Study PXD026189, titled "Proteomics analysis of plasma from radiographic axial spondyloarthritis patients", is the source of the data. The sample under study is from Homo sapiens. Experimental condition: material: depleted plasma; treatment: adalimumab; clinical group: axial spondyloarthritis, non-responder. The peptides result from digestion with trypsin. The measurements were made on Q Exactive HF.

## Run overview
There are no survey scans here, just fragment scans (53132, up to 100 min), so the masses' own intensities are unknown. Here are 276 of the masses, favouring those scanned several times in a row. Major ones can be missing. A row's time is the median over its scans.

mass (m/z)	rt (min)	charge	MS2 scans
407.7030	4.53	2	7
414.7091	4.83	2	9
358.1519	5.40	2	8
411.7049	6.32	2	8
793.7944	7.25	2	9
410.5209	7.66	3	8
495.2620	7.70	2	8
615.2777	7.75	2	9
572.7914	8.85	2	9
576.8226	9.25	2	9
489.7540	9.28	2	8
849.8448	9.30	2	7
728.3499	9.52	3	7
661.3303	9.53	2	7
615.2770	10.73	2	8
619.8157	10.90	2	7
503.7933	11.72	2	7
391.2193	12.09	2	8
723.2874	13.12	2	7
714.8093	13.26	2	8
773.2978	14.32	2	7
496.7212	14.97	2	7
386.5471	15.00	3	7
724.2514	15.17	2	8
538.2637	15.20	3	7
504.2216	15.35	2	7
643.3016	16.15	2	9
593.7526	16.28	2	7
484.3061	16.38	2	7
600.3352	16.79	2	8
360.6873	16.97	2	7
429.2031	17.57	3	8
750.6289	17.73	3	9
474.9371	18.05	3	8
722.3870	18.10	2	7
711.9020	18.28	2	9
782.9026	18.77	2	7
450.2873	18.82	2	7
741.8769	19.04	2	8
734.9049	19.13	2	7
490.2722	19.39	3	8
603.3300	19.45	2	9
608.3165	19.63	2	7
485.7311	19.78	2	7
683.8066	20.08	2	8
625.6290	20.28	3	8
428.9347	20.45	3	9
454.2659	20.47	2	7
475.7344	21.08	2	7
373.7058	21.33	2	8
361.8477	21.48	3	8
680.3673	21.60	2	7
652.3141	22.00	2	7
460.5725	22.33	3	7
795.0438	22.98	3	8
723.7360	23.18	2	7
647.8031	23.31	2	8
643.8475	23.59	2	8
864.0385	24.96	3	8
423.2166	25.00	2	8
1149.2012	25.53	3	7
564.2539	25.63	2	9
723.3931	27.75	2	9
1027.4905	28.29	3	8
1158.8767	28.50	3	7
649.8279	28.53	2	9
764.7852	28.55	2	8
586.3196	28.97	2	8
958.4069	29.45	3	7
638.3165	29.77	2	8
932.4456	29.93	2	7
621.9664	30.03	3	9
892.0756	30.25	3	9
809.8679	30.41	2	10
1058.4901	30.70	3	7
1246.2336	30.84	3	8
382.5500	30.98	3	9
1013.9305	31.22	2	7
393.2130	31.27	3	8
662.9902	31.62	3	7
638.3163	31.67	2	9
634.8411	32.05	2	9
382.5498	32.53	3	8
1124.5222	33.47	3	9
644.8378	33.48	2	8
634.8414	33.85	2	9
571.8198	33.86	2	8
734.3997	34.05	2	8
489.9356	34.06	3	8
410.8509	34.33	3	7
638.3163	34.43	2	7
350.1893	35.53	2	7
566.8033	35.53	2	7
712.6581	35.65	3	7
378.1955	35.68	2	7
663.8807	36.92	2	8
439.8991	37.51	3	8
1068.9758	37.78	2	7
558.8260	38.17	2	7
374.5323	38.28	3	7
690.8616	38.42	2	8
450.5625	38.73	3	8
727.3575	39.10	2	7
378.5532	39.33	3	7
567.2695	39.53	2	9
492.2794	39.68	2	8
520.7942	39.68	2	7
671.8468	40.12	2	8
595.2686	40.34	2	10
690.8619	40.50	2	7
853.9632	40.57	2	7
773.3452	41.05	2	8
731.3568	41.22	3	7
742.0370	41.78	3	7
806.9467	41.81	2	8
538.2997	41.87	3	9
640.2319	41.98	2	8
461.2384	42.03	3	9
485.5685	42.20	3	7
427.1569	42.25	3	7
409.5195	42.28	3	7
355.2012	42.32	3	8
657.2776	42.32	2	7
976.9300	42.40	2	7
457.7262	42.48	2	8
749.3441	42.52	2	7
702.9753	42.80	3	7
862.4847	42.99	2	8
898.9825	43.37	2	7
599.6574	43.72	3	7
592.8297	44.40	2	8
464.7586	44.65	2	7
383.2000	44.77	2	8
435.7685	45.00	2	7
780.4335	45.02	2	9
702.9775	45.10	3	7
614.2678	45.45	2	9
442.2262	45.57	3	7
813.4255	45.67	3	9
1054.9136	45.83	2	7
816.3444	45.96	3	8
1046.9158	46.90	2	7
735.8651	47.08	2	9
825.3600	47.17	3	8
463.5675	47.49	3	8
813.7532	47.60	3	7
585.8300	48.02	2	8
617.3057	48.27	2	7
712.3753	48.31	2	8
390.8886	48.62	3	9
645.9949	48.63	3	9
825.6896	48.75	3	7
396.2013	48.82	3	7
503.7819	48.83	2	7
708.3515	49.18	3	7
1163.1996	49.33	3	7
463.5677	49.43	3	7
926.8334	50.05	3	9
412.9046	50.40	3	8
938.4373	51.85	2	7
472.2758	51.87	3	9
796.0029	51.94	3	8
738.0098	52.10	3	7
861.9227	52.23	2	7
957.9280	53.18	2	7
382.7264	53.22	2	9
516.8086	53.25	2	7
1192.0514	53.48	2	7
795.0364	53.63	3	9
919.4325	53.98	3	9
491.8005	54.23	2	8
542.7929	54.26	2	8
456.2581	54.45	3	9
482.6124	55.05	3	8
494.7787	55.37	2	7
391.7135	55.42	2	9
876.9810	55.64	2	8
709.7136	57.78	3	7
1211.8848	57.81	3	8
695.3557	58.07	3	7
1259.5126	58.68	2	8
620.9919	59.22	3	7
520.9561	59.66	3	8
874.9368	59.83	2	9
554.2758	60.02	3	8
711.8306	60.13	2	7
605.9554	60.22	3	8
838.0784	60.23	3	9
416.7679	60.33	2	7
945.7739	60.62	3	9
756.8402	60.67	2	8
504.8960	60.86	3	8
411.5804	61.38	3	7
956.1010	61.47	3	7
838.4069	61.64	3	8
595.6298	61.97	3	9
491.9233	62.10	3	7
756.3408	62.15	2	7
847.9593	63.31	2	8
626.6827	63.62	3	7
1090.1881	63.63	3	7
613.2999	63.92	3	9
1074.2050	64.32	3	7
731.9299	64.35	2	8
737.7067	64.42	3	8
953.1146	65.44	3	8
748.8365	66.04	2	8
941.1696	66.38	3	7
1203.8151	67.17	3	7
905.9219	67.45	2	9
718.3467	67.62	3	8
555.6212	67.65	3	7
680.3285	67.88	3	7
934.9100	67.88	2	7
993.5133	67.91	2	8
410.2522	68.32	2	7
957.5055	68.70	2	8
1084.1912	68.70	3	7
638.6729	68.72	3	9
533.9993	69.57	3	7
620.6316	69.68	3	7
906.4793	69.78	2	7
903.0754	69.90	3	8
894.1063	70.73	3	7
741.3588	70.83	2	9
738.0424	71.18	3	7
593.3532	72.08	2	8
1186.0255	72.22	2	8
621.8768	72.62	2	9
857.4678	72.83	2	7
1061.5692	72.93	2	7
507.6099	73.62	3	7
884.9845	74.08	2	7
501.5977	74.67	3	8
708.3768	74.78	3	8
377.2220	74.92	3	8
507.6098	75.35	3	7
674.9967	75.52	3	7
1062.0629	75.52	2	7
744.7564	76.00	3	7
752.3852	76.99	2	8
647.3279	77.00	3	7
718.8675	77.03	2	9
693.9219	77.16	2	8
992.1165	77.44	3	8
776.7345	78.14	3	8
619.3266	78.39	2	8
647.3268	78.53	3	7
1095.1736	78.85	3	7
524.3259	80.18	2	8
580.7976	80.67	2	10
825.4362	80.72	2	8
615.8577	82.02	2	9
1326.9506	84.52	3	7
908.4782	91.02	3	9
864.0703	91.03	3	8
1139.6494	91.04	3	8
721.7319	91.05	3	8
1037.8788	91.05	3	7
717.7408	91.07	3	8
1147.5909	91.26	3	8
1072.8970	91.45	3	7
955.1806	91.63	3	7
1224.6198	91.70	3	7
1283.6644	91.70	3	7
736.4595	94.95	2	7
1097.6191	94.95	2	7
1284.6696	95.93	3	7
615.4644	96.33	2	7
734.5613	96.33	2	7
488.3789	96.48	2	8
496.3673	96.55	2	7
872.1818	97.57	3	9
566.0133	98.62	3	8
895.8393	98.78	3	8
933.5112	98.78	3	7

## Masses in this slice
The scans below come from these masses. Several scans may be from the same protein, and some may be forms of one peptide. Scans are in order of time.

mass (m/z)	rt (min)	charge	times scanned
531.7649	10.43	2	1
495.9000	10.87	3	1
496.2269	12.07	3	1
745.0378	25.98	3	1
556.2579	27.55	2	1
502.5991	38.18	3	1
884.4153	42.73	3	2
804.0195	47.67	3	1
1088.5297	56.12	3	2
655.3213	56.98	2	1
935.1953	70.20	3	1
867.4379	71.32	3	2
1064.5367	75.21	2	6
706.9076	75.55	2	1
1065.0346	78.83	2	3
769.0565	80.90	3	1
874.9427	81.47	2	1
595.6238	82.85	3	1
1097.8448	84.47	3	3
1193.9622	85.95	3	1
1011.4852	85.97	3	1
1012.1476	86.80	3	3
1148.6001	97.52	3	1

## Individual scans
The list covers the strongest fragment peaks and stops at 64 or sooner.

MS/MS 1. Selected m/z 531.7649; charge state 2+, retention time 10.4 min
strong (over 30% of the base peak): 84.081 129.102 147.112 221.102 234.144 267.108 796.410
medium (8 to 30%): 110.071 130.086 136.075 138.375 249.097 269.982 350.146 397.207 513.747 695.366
Ion assignments: 84.081 = Imm-K-17; 110.071 = Imm-H; 129.102 = y1-18; 130.086 = y1-17; 136.075 = Imm-Y; 147.112 = y1; 234.144 = y2; 249.097 = b2-18; 267.108 = b2; 350.146 = b3-18; 397.207 = y3; 695.366 = y6; 796.410 = y7
Candidate: EHTGQLYSK (99%)

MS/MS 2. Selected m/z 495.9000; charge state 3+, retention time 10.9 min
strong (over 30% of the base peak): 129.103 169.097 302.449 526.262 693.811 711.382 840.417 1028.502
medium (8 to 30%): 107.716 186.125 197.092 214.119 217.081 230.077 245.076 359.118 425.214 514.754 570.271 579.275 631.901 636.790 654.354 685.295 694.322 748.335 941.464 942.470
Ion assignments: 186.125 = a2; 197.092 = b2-17; 214.119 = b2; 217.081 = int ES; 230.077 = int ND; 245.076 = int DE; 359.118 = int NDE; 425.214 = y3; 514.754 = y9(2+); 526.262 = y4; 570.271 = y10-18(2+); 579.275 = y10(2+); 636.790 = y11(2+); 654.354 = y5; 685.295 = y12-17(2+); 693.811 = y12(2+); 711.382 = y6; 840.417 = y7; 941.464 = y8; 942.470 = y8 iso1; 1028.502 = y9
Candidate: VNDESTEGKTSYR (99%)

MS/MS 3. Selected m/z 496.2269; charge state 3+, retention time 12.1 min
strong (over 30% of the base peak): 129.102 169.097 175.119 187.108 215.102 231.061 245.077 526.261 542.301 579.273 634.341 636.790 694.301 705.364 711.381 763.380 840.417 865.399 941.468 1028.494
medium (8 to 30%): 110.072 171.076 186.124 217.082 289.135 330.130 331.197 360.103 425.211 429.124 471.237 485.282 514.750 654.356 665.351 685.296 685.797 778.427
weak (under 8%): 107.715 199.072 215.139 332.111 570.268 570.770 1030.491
Compared with scan 2, this peptide measures about 0.98 Da heavier. Recurring here: that scan's y5, y6, y7, y8, y9, y9(2+), y10(2+) and y11(2+). Moved by the same mass, divided by the ion's charge: scan 2's b2 to 215.102, y12(2+) to 694.301.
Ion assignments: 175.119 = y1; 186.124 = int GK; 187.108 = a2; 199.072 = int ES-18; 215.102 = b2; 217.082 = int ES; 231.061 = int N(+0.98)D; 245.077 = int DE; 330.130 = b3; 332.111 = int DES; 360.103 = int N(+0.98)DE; 425.211 = y3; 471.237 = y8(2+); 514.750 = y9(2+); 526.261 = y4; 570.268 = y10-18(2+); 570.770 = y10-17(2+); 579.273 = y10(2+); 636.790 = y11(2+); 654.356 = y5; 685.296 = y12-18(2+); 685.797 = y12-17(2+); 694.301 = y12(2+); 711.381 = y6; 840.417 = y7; 941.468 = y8; 1028.494 = y9
Candidate: VN(+0.98)DESTEGKTSYR (99%)

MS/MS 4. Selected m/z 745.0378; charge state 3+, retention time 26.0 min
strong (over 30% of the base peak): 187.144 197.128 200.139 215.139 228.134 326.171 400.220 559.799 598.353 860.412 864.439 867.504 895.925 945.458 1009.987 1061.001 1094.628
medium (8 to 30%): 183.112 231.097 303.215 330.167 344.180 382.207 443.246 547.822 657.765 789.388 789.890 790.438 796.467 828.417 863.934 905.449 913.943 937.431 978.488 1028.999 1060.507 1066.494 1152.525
Ion assignments: 187.144 = a2; 197.128 = b2-18; 215.139 = b2; 231.097 = int TE; 303.215 = y2; 326.171 = b3-18; 330.167 = int TEV; 344.180 = b3; 443.246 = b4; 790.438 = y6; 860.412 = y14(2+); 895.925 = y15(2+); 945.458 = y16(2+); 1009.987 = y17(2+); 1060.507 = y18(2+); 1061.001 = y18(2+) iso1; 1152.525 = y9
Candidate: ITEVALM(+15.99)GHLSC(+57.02)DTKEERK (90%)

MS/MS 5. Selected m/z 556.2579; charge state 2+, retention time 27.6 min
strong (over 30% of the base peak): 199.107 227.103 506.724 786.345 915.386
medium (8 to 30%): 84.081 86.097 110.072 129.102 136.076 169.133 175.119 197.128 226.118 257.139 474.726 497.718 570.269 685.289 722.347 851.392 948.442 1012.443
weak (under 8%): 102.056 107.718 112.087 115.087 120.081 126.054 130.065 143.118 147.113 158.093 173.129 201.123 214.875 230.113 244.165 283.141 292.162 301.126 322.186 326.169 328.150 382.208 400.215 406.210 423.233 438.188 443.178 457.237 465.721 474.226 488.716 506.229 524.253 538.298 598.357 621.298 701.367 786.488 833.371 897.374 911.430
Ion assignments: 112.087 = Imm-R-17; 120.081 = Imm-F; 158.093 = y1-17; 169.133 = a2; 175.119 = y1; 197.128 = b2; 199.107 = int PQ(+0.98)-28; 227.103 = int PQ(+0.98); 322.186 = y2; 326.169 = b3; 328.150 = int PQ(+0.98)T; 406.210 = y3-17; 423.233 = y3; 443.178 = int PQ(+0.98)TD; 474.726 = y8-64(2+); 497.718 = y8-18(2+); 506.724 = y8(2+); 570.269 = y4; 621.298 = y5-64; 685.289 = y5; 722.347 = y6-64; 786.345 = y6; 851.392 = y7-64; 897.374 = y7-18; 915.386 = y7; 948.442 = y8-64; 1012.443 = y8
Candidate: VPQ(+0.98)TDM(+15.99)TFR (99%)

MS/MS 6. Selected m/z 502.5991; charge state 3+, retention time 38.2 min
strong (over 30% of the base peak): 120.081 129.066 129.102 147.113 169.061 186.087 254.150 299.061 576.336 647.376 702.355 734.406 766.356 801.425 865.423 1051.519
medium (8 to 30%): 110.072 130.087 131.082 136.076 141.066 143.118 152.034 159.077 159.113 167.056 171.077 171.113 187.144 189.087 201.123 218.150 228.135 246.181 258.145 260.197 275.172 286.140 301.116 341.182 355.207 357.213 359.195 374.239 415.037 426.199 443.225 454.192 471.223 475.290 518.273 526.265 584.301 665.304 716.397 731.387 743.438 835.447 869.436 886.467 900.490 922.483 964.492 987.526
Ion assignments: 129.102 = y1-18; 130.087 = y1-17; 143.118 = a2; 147.113 = y1; 171.113 = b2; 258.145 = int GIS; 260.197 = y2; 286.140 = int DGI; 301.116 = int GQD; 357.213 = y3-17; 359.195 = y7-17(2+); 374.239 = y3; 443.225 = a5; 454.192 = b5-17; 471.223 = b5; 475.290 = y4; 576.336 = y5; 584.301 = b6; 647.376 = y6; 716.397 = y7-18; 734.406 = y7; 835.447 = y8; 922.483 = y9
Candidate: IGQDGISTSATTNLK (99%)
Probable second peptide in the scan: GQGTLSVVTM(+15.99)YHAK, 3+, precursor 503.26. Ions: 186.087 = b2; 218.150 = y2; 355.207 = y3; 518.273 = y4; 665.304 = y5; 766.356 = y6; 865.423 = y7; 964.492 = y8; 1051.519 = y9

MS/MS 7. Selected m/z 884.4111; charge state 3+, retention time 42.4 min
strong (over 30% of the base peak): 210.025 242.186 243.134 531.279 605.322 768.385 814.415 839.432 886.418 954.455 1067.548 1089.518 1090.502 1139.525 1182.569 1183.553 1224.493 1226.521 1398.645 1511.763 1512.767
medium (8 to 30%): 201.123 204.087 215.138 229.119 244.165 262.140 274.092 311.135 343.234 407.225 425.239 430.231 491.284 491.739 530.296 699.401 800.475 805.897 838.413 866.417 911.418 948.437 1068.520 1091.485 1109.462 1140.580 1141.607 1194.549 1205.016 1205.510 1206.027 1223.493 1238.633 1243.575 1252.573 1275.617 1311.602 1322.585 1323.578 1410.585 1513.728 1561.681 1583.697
Ion assignments: 242.186 = b2; 262.140 = y2; 343.234 = b3; 491.284 = y4; 605.322 = y5; 768.385 = y6; 839.432 = y7; 954.455 = y8; 1067.548 = y9; 1089.518 = b9; 1182.569 = y10; 1205.016 = y20(2+); 1205.510 = y20(2+) iso1; 1243.575 = b21-18(2+); 1252.573 = b10; 1311.602 = y11; 1322.585 = b11-17; 1323.578 = b11-17 iso1; 1398.645 = y12; 1561.681 = y13; 1583.697 = b13
Candidate: LKTQFNNNEYSQ(+0.98)DLDAYNTKDK isolated at M+1 (35%); alternatively LKTQ(+0.98)FNNNEYSQ(+0.98)DLDAYNTKDK (20%); alternatively LKTQFN(+0.98)NNEYSQ(+0.98)DLDAYNTKDK (10%); alternatively LKTQFNN(+0.98)NEYSQ(+0.98)DLDAYNTKDK (10%)

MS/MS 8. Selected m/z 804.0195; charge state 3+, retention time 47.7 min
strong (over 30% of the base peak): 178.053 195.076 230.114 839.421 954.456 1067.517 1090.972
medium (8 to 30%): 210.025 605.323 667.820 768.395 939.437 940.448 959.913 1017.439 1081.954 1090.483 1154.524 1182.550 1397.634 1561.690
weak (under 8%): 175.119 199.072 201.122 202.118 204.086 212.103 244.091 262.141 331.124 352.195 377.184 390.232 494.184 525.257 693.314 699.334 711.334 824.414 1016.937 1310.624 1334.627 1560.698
Ion assignments: 202.118 = a2; 212.103 = b2-18; 230.114 = b2; 244.091 = int NE; 262.141 = y2; 331.124 = int SQD; 377.184 = b3; 390.232 = y3; 494.184 = int NEYS; 525.257 = y9-18(2+); 605.323 = y5; 699.334 = y12(2+); 768.395 = y6; 839.421 = y7; 954.456 = y8; 959.913 = y16(2+); 1016.937 = y17(2+); 1017.439 = y17(2+) iso1; 1067.517 = y9; 1081.954 = y18-17(2+); 1090.483 = y18(2+); 1154.524 = y19(2+); 1182.550 = y10; 1310.624 = y11; 1397.634 = y12; 1560.698 = y13; 1561.690 = y13 iso1
Candidate: TQFNN(+0.98)NEYSQDLDAYNTKDK isolated at M+1 (30%); alternatively TQFN(+0.98)N(+0.98)NEYSQDLDAYNTKDK (20%); alternatively TQFN(+0.98)NN(+0.98)EYSQDLDAYNTKDK (20%); alternatively TQFN(+0.98)NNEYSQDLDAYNTKDK isolated at M+1 (10%)

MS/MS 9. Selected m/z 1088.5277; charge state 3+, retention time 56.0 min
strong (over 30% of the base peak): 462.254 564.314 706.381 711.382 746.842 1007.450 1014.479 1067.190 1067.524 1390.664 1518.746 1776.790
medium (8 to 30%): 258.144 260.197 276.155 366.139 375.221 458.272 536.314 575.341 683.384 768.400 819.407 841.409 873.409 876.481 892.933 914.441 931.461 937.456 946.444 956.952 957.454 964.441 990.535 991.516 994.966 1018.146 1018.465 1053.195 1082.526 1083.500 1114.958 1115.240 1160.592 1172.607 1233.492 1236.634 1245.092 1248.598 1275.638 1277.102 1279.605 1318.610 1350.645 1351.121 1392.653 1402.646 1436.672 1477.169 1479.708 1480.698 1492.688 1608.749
Ion assignments: 258.144 = y2-18; 276.155 = y2; 375.221 = y3; 462.254 = y4; 536.314 = a5; 564.314 = b5; 575.341 = y5; 683.384 = a6; 706.381 = y6; 711.382 = b6; 768.400 = b7; 819.407 = b14-18(2+); 841.409 = y15-64(2+); 873.409 = y15(2+); 876.481 = y8; 892.933 = b15(2+); 931.461 = b8; 937.456 = y16(2+); 956.952 = b16(2+); 957.454 = b16(2+) iso1; 990.535 = y9; 994.966 = y17(2+); 1014.479 = b17(2+); 1067.190 = prec-64(3+); 1067.524 = prec-64(3+) iso1; 1082.526 = prec-18(3+); 1160.592 = b10; 1236.634 = y11; 1248.598 = y21(2+); 1275.638 = b11; 1277.102 = y22(2+); 1279.605 = b22(2+); 1350.645 = y23(2+); 1390.664 = b12; 1392.653 = b24-18(2+); 1436.672 = b25-17(2+); 1479.708 = y13; 1518.746 = b13; 1608.749 = y14
Candidate: VLVDHFGYTKDDKHEQDM(+15.99)VNGIMLSVEK (99%)

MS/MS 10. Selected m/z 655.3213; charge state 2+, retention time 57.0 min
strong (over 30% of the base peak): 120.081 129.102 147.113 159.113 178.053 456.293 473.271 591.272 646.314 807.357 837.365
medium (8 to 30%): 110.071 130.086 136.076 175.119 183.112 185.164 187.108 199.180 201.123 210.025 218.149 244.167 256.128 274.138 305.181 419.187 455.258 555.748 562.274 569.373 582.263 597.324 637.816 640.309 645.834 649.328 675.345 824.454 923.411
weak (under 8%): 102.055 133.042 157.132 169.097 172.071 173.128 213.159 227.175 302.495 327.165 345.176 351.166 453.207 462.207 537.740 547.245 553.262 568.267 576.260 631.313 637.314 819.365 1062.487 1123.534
Ion assignments: 129.102 = y1-18; 130.086 = y1-17; 147.113 = y1; 159.113 = a2; 169.097 = b2-18; 187.108 = b2; 201.123 = y2-17; 218.149 = y2; 256.128 = b3-18; 274.138 = b3; 305.181 = y3; 327.165 = int PASA; 453.207 = y9-18(2+); 455.258 = y5-18; 462.207 = y9(2+); 473.271 = y5; 553.262 = y11-18(2+); 562.274 = y11(2+); 646.314 = prec-18(2+); 819.365 = b8-18; 837.365 = b8; 923.411 = y9; 1123.534 = y11
Candidate: SVSLPSLDPASAK with a calcium ion in place of two protons (+37.947 Da) (unlocalised) (90%)

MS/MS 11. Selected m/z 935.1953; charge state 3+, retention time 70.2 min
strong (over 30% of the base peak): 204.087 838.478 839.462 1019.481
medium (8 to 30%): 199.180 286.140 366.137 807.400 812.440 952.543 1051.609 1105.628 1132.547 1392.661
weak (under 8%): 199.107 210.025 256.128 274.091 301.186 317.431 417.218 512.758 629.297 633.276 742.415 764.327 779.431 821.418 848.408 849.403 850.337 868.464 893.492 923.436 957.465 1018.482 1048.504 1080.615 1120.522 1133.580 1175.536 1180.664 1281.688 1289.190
Ion assignments: 199.180 = a2; 742.415 = y6; 839.462 = y7; 868.464 = b17-17(2+); 893.492 = b9; 952.543 = y8; 1051.609 = y9; 1105.628 = b11; 1180.664 = y10; 1281.688 = y11; 1289.190 = y24(2+)
Candidate: LLSGGNTLHLVSTTKTEVIPPLIEN(+0.98)R (75%)

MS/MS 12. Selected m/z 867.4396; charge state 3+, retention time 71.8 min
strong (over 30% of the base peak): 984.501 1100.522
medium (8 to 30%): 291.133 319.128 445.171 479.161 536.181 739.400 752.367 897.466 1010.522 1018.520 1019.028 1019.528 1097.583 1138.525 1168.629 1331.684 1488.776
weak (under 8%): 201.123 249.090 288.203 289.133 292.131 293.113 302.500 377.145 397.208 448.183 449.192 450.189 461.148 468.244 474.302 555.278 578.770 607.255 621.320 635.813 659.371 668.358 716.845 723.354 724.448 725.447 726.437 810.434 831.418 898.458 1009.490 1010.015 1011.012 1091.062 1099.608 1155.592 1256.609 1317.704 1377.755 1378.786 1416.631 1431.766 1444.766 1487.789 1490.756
Ion assignments: 292.131 = b3; 397.208 = y3; 468.244 = y4; 555.278 = y5; 578.770 = b10(2+); 668.358 = y6; 716.845 = b12(2+); 739.400 = y7; 752.367 = b13(2+); 810.434 = y8; 897.466 = y9; 984.501 = y10; 1091.062 = y20(2+); 1097.583 = y11; 1138.525 = b10-18; 1168.629 = y12; 1331.684 = y13; 1444.766 = y14
Candidate: GAYQNN(+0.98)EIKHIYAISSAALSASYK (50%); alternatively GAYQN(+0.98)NEIKHIYAISSAALSASYK (40%)

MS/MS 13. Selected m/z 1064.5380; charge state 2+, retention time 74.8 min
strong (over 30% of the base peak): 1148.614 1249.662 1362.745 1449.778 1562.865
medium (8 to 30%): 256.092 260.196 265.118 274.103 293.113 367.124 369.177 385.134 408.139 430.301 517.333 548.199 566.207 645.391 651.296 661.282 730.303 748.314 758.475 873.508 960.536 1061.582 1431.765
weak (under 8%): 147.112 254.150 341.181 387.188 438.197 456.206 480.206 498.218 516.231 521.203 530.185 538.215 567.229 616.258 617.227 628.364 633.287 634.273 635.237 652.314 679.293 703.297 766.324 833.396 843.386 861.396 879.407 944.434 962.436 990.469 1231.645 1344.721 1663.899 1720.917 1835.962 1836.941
Ion assignments: 147.112 = y1; 256.092 = int DGT-18; 260.196 = y2; 265.118 = a2; 274.103 = int DGT; 293.113 = b2; 387.188 = int DGTL; 408.139 = b3; 430.301 = y4; 517.333 = y5; 538.215 = a5; 548.199 = b5-18; 566.207 = b5; 628.364 = y6-17; 645.391 = y6; 651.296 = a6; 661.282 = b6-18; 679.293 = b6; 748.314 = b7-18; 758.475 = y7; 766.324 = b7; 861.396 = b8-18; 873.508 = y8; 879.407 = b8; 960.536 = y9; 962.436 = b9-18; 1061.582 = y10; 1148.614 = y11; 1231.645 = y12-18; 1249.662 = y12; 1362.745 = y13; 1431.765 = y14-18; 1449.778 = y14; 1562.865 = y15; 1663.899 = y16; 1720.917 = y17; 1835.962 = y18
Candidate: YEDGTLSLTSTSDLQSGIIK (99%)

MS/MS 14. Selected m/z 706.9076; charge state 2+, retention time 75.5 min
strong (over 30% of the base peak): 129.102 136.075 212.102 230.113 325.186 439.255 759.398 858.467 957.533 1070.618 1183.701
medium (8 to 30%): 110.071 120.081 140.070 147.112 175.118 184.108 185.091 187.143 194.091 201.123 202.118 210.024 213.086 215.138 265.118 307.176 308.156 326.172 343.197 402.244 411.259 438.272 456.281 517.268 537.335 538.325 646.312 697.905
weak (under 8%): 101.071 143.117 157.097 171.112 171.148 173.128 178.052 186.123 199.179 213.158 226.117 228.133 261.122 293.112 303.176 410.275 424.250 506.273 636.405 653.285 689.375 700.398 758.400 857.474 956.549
Ion assignments: 101.071 = a1; 175.118 = y1; 187.143 = int TI-28; 202.118 = a2; 212.102 = b2-18; 213.086 = b2-17; 213.158 = int IV; 215.138 = int TI; 228.133 = int VQ; 230.113 = b2; 303.176 = y2; 325.186 = b3-18; 326.172 = b3-17; 343.197 = b3; 402.244 = y3; 438.272 = b4-18; 439.255 = b4-17; 456.281 = b4; 517.268 = y4; 537.335 = b5-18; 538.325 = b5-17; 636.405 = b6-18; 646.312 = y5; 697.905 = prec-18(2+); 759.398 = y6; 858.467 = y7; 957.533 = y8; 1070.618 = y9; 1183.701 = y10
Candidate: QTIIVVLEN(+0.98)VQR (98%)

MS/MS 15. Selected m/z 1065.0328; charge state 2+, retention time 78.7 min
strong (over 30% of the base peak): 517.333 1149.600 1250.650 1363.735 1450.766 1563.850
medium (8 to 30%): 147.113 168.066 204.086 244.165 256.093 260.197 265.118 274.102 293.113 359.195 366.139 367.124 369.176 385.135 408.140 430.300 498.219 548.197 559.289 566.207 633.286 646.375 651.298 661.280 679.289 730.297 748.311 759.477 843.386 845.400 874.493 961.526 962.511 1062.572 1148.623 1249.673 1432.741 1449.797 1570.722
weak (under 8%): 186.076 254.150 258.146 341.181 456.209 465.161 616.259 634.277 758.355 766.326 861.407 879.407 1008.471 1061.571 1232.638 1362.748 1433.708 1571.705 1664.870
Compared with scan 13, the neutral mass is about 0.99 Da heavier. Recurring here: scan 13's b5, b6, b7, b8, y1, y2, y4 and y5. Moved by the same mass: scan 13's y6 to 646.375, y8 to 874.493, y9 to 961.526, y10 to 1062.572, y11 to 1149.600.
Ion assignments: 147.113 = y1; 256.093 = int DGT-18; 258.146 = int SGI; 260.197 = y2; 265.118 = a2; 274.102 = int DGT; 293.113 = b2; 359.195 = int GTLS; 408.140 = b3; 430.300 = y4; 465.161 = b4; 517.333 = y5; 548.197 = b5-18; 566.207 = b5; 646.375 = y6; 651.298 = a6; 661.280 = b6-18; 679.289 = b6; 748.311 = b7-18; 766.326 = b7; 861.407 = b8-18; 874.493 = y8; 879.407 = b8; 961.526 = y9; 1062.572 = y10; 1149.600 = y11; 1232.638 = y12-18; 1250.650 = y12; 1363.735 = y13; 1432.741 = y14-18; 1450.766 = y14; 1563.850 = y15; 1664.870 = y16
Candidate: YEDGTLSLTSTSDLQ(+0.98)SGIIK (99%)

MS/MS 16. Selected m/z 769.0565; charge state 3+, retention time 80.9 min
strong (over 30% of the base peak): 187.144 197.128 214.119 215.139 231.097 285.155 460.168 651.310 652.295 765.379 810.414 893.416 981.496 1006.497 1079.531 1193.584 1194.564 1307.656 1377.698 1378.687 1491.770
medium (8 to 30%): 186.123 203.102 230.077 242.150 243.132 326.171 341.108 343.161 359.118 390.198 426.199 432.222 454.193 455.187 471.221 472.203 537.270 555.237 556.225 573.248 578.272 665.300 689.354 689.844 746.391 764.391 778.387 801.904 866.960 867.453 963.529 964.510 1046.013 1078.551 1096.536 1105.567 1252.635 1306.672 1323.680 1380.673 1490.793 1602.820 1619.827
Ion assignments: 187.144 = a2; 197.128 = b2-18; 203.102 = int TE-28; 215.139 = b2; 230.077 = int ND; 231.097 = int TE; 242.150 = int IQ; 326.171 = b3-18; 341.108 = int END-18; 343.161 = int NDI; 359.118 = int END; 390.198 = y3; 460.168 = int TEND; 471.221 = int NDIQ; 472.203 = int ENDI; 537.270 = y4; 555.237 = b5-18; 556.225 = b5-17; 573.248 = b5; 652.295 = y5; 689.844 = y12(2+); 746.391 = y13(2+); 765.379 = y6; 801.904 = y14-17(2+); 810.414 = y14(2+); 866.960 = y15(2+); 964.510 = y8; 981.496 = y17(2+); 1006.497 = b18-18(2+); 1046.013 = y18(2+); 1079.531 = y9; 1096.536 = y19(2+); 1194.564 = y10; 1307.656 = y11; 1378.687 = y12; 1491.770 = y13; 1602.820 = y14-17; 1619.827 = y14
Candidate: ITENDIQIALDDAKIN(+0.98)FNEK (85%)

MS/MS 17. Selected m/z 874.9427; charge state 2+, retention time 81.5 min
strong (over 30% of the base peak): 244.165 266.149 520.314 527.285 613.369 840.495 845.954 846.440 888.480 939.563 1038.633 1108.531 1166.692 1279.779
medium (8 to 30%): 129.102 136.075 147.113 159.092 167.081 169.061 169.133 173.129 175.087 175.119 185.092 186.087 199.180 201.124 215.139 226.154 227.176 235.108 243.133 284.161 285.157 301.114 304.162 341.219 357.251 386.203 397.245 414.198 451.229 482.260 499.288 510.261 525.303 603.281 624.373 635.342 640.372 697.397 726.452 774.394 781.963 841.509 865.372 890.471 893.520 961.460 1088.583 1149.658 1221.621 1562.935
Ion assignments: 129.102 = y1-18; 136.075 = Imm-Y; 147.113 = y1; 215.139 = a2; 226.154 = y2-18; 243.133 = b2; 244.165 = y2; 285.157 = int GNL; 301.114 = int EGN; 341.219 = int NLI; 357.251 = y3; 386.203 = a4; 414.198 = b4; 499.288 = a5; 510.261 = b5-17; 520.314 = y4; 527.285 = b5; 603.281 = int PNN(+0.98)YL; 635.342 = y5; 640.372 = b6; 846.440 = y7; 961.460 = y8; 1108.531 = y9; 1221.621 = y10
Candidate: IEGNLIFDPNN(+0.98)YLPK isolated at M+1 (90%)

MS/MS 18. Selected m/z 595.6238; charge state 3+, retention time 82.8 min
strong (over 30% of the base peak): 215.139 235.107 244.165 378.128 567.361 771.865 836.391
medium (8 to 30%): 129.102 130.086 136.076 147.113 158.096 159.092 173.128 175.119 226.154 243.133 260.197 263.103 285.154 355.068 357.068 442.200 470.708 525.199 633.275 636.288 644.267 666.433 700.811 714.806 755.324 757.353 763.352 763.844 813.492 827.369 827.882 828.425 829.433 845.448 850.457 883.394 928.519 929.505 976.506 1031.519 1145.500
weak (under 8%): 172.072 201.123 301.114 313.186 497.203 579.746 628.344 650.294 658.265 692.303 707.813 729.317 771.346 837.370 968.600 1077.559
Ion assignments: 129.102 = y1-18; 130.086 = y1-17; 136.076 = Imm-Y; 147.113 = y1; 215.139 = a2; 226.154 = y2-18; 243.133 = b2; 244.165 = y2; 285.154 = int GNL; 301.114 = int EGN; 763.352 = y13-17(2+); 771.865 = y13(2+); 828.425 = y7-17; 836.391 = y14(2+); 845.448 = y7; 1145.500 = y9
Candidate: IEGNLIFDPNNYLPK with a calcium ion in place of two protons (+37.947 Da) (unlocalised) (40%)

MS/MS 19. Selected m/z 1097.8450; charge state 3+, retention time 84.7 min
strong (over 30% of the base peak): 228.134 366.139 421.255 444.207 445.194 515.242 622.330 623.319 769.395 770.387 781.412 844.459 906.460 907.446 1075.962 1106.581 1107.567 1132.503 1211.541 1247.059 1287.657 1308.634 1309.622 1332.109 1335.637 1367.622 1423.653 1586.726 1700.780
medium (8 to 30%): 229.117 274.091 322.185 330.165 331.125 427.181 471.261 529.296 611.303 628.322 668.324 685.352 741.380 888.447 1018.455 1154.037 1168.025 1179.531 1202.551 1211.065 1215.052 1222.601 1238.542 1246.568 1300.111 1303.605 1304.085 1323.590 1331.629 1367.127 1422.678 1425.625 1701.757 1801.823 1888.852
Ion assignments: 228.134 = b2; 322.185 = y2; 330.165 = int TDI; 331.125 = int NTD; 421.255 = y3; 427.181 = b4-17; 444.207 = b4; 611.303 = b6-17; 623.319 = y5; 628.322 = b6; 668.324 = b7-17; 685.352 = b7; 770.387 = y6; 781.412 = b8-17; 907.446 = y7; 1018.455 = y17(2+); 1075.962 = y18(2+); 1107.567 = y9; 1132.503 = y19(2+); 1168.025 = y20(2+); 1202.551 = y21-18(2+); 1211.541 = y21(2+); 1215.052 = y22-64(2+); 1222.601 = y10; 1238.542 = y22-17(2+); 1247.059 = y22(2+); 1300.111 = y24-64(2+); 1303.605 = y23(2+); 1309.622 = y11; 1323.590 = y24-17(2+); 1332.109 = y24(2+); 1335.637 = y25-64(2+); 1367.622 = y25(2+); 1423.653 = y12; 1586.726 = y13; 1700.780 = y14; 1801.823 = y15; 1888.852 = y16
Candidate: LNTDIAGLASAIDM(+15.99)STNYNSDSLHFSN(+0.98)VFR isolated at M+1 (60%); alternatively LN(+0.98)TDIAGLASAIDM(+15.99)STNYNSDSLHFSN(+0.98)VFR (25%)

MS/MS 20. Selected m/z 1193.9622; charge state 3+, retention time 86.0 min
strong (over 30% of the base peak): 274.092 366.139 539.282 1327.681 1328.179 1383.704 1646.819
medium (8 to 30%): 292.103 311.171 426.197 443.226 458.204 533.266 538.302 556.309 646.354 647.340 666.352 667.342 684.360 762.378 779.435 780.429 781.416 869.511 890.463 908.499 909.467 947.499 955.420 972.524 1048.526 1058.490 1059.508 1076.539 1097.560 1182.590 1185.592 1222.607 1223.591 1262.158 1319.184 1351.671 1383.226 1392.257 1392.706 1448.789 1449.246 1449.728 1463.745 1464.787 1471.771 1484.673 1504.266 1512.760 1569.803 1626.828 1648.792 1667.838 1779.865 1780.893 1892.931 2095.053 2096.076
Ion assignments: 311.171 = b3-18; 426.197 = b4-17; 443.226 = b4; 533.266 = y5; 538.302 = b5-18; 539.282 = b5-17; 556.309 = b5; 646.354 = y6; 666.352 = b6-18; 667.342 = b6-17; 684.360 = b6; 779.435 = b7-18; 780.429 = b7-17; 908.499 = b8-17; 947.499 = y17(2+); 1048.526 = y19(2+); 1223.591 = y11; 1319.184 = y24-18(2+); 1328.179 = y24(2+); 1351.671 = y12; 1383.226 = y25-18(2+); 1383.704 = y25-17(2+); 1464.787 = y13; 1504.266 = y27-17(2+); 1512.760 = y27(2+); 1648.792 = y15-18; 1780.893 = y16; 2096.076 = y19
Candidate: QTVNLQLQPYSLVTTLNSDLKYN(+0.98)ALDLTNNGK (55%)

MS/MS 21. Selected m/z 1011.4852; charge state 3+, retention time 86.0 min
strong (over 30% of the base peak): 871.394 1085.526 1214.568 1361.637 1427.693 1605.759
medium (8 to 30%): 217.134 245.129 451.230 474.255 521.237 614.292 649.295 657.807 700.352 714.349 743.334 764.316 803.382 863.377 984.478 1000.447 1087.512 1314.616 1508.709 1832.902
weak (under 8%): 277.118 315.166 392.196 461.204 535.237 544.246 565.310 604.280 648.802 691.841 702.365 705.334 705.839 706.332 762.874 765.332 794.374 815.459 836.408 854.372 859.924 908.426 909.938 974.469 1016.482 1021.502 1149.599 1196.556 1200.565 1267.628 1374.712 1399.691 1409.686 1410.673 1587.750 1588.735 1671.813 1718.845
Ion assignments: 217.134 = int PF-28; 245.129 = int PF; 277.118 = int FE; 315.166 = int SIN; 392.196 = int PFF; 451.230 = y3; 521.237 = b4; 535.237 = b9-18(2+); 544.246 = b9(2+); 614.292 = y4; 648.802 = b11-18(2+); 649.295 = b5; 657.807 = b11(2+); 705.839 = b12-17(2+); 714.349 = b12(2+); 743.334 = y5; 762.874 = b13(2+); 764.316 = b6; 794.374 = y12-18(2+); 803.382 = y12(2+); 836.408 = b14(2+); 854.372 = y6-17; 859.924 = y13(2+); 871.394 = y6; 908.426 = y14-17(2+); 909.938 = b15(2+); 974.469 = b16(2+); 984.478 = y7; 1000.447 = b8; 1016.482 = b17-17(2+); 1085.526 = y8; 1196.556 = y9-18; 1200.565 = b10; 1214.568 = y9; 1314.616 = b11; 1361.637 = y10; 1399.691 = a12; 1409.686 = b12-18; 1410.673 = b12-17; 1427.693 = b12; 1508.709 = y11; 1587.750 = y12-18; 1588.735 = y12-17; 1605.759 = y12; 1671.813 = b14; 1718.845 = y13; 1832.902 = y14
Candidate: YDKNQDVHSINLPFFETLQEYFER (99%)

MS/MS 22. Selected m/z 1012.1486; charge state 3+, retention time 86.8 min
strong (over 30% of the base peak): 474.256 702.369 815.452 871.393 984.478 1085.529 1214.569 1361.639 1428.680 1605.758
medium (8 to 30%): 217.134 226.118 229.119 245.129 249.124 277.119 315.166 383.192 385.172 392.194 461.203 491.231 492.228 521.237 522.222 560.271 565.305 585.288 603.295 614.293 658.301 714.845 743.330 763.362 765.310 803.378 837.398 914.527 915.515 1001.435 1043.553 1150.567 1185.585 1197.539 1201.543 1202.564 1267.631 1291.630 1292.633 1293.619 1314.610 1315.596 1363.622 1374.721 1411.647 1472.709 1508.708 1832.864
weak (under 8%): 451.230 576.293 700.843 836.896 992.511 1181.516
Ion assignments: 217.134 = int PF-28; 226.118 = y3(2+); 245.129 = int PF; 249.124 = int FE-28; 277.119 = int FE; 315.166 = int SIN; 392.194 = int PFF; 451.230 = y3; 521.237 = b4; 614.293 = y4; 658.301 = b11(2+); 714.845 = b12(2+); 743.330 = y5; 763.362 = b13(2+); 765.310 = b6; 803.378 = y12(2+); 836.896 = b14(2+); 837.398 = b14(2+) iso1; 871.393 = y6; 984.478 = y7; 1001.435 = b8; 1085.529 = y8; 1197.539 = y9-17; 1201.543 = b10; 1214.569 = y9; 1315.596 = b11; 1361.639 = y10; 1411.647 = b12-17; 1428.680 = b12; 1508.708 = y11; 1605.758 = y12; 1832.864 = y14
Candidate: YDKNQ(+0.98)DVHSINLPFFETLQEYFER isolated at M+1 (90%)

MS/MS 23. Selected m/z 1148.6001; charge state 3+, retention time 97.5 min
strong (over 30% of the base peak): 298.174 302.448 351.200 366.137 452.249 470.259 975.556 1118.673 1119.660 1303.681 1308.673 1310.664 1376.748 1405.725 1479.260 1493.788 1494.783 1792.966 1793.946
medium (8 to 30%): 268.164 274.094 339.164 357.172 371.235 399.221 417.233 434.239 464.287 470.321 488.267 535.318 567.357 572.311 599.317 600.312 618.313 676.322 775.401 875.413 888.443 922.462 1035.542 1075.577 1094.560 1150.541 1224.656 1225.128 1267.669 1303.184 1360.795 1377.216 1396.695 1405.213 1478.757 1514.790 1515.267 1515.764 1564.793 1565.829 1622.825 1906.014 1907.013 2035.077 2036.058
Ion assignments: 268.164 = y5(2+); 298.174 = b3-18; 351.200 = y3; 357.172 = int GLEG; 399.221 = b4-18; 417.233 = b4; 464.287 = y4; 470.259 = b5-18; 488.267 = b5; 535.318 = y5; 888.443 = y17-17(2+); 975.556 = y9; 1267.669 = y24(2+); 1303.184 = y25(2+); 1303.681 = y25(2+) iso1; 1308.673 = y12; 1396.695 = y27-17(2+); 1405.213 = y27(2+); 1478.757 = y28(2+); 1493.788 = y14; 1494.783 = y14 iso1; 1564.793 = y30(2+); 1622.825 = y15; 1792.966 = y17; 1906.014 = y18; 1907.013 = y18 iso1; 2035.077 = y19
Candidate: TTLTAFGFASADLIEIGLEGKGFEPTLEALFGK (99%)

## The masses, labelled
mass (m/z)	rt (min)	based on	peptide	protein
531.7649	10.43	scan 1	EHTGQLYSK	APOB
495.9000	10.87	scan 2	VNDESTEGKTSYR	APOB
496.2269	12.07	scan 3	VN(+0.98)DESTEGKTSYR	APOB
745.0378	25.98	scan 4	ITEVALM(+15.99)GHLSC(+57.02)DTKEERK	APOB
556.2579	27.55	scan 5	VPQ(+0.98)TDM(+15.99)TFR	APOB
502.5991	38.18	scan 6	IGQDGISTSATTNLK	APOB
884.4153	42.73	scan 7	LKTQFNNNEYSQ(+0.98)DLDAYNTKDK isolated at M+1 (only a guess)	APOB, if the peptide is right
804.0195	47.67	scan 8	TQFNN(+0.98)NEYSQDLDAYNTKDK isolated at M+1 (modification uncertain)	APOB
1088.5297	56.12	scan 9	VLVDHFGYTKDDKHEQDM(+15.99)VNGIMLSVEK	APOB
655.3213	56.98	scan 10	SVSLPSLDPASAK + a calcium ion in place of two protons (+37.947 Da) (site open)	APOB
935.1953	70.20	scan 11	LLSGGNTLHLVSTTKTEVIPPLIEN(+0.98)R (uncertain)	APOB, if the peptide is right
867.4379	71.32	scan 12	GAYQNN(+0.98)EIKHIYAISSAALSASYK (site uncertain)	APOB
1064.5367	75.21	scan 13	YEDGTLSLTSTSDLQSGIIK	APOB
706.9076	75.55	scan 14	QTIIVVLEN(+0.98)VQR	APOB
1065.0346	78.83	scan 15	YEDGTLSLTSTSDLQ(+0.98)SGIIK	APOB
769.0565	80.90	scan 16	ITENDIQIALDDAKIN(+0.98)FNEK	APOB
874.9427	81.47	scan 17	IEGNLIFDPNN(+0.98)YLPK isolated at M+1	APOB
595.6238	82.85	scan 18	IEGNLIFDPNNYLPK plus a calcium ion in place of two protons (+37.947 Da), site not determined (only a guess)	APOB, if the peptide is right
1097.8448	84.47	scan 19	LNTDIAGLASAIDM(+15.99)STNYNSDSLHFSN(+0.98)VFR isolated at M+1 (uncertain)	APOB
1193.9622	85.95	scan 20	QTVNLQLQPYSLVTTLNSDLKYN(+0.98)ALDLTNNGK (uncertain)	APOB, if the peptide is right
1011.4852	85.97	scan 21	YDKNQDVHSINLPFFETLQEYFER	APOB
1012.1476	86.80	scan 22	YDKNQ(+0.98)DVHSINLPFFETLQEYFER isolated at M+1	APOB
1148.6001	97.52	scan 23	TTLTAFGFASADLIEIGLEGKGFEPTLEALFGK	APOB

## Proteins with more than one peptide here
- Scans 1, 2, 3, 4, 5, 6, 8, 9, 10, 12, 13, 14, 15, 16, 17, 19, 21, 22 and 23: 16 peptides of Apolipoprotein B-100 (APOB, P04114). These scans cover residues 642-669, 675-707, 733-760, 1079-1091, 1101-1119, 1216-1224, 1537-1556, 1647-1661, 1829-1852, 1868-1897, 1922-1930, 1985-2004, 2060-2083, 2086-2097 and 2151-2170 of its 4563 residues. Scans 7, 11, 18 and 20 may belong here too.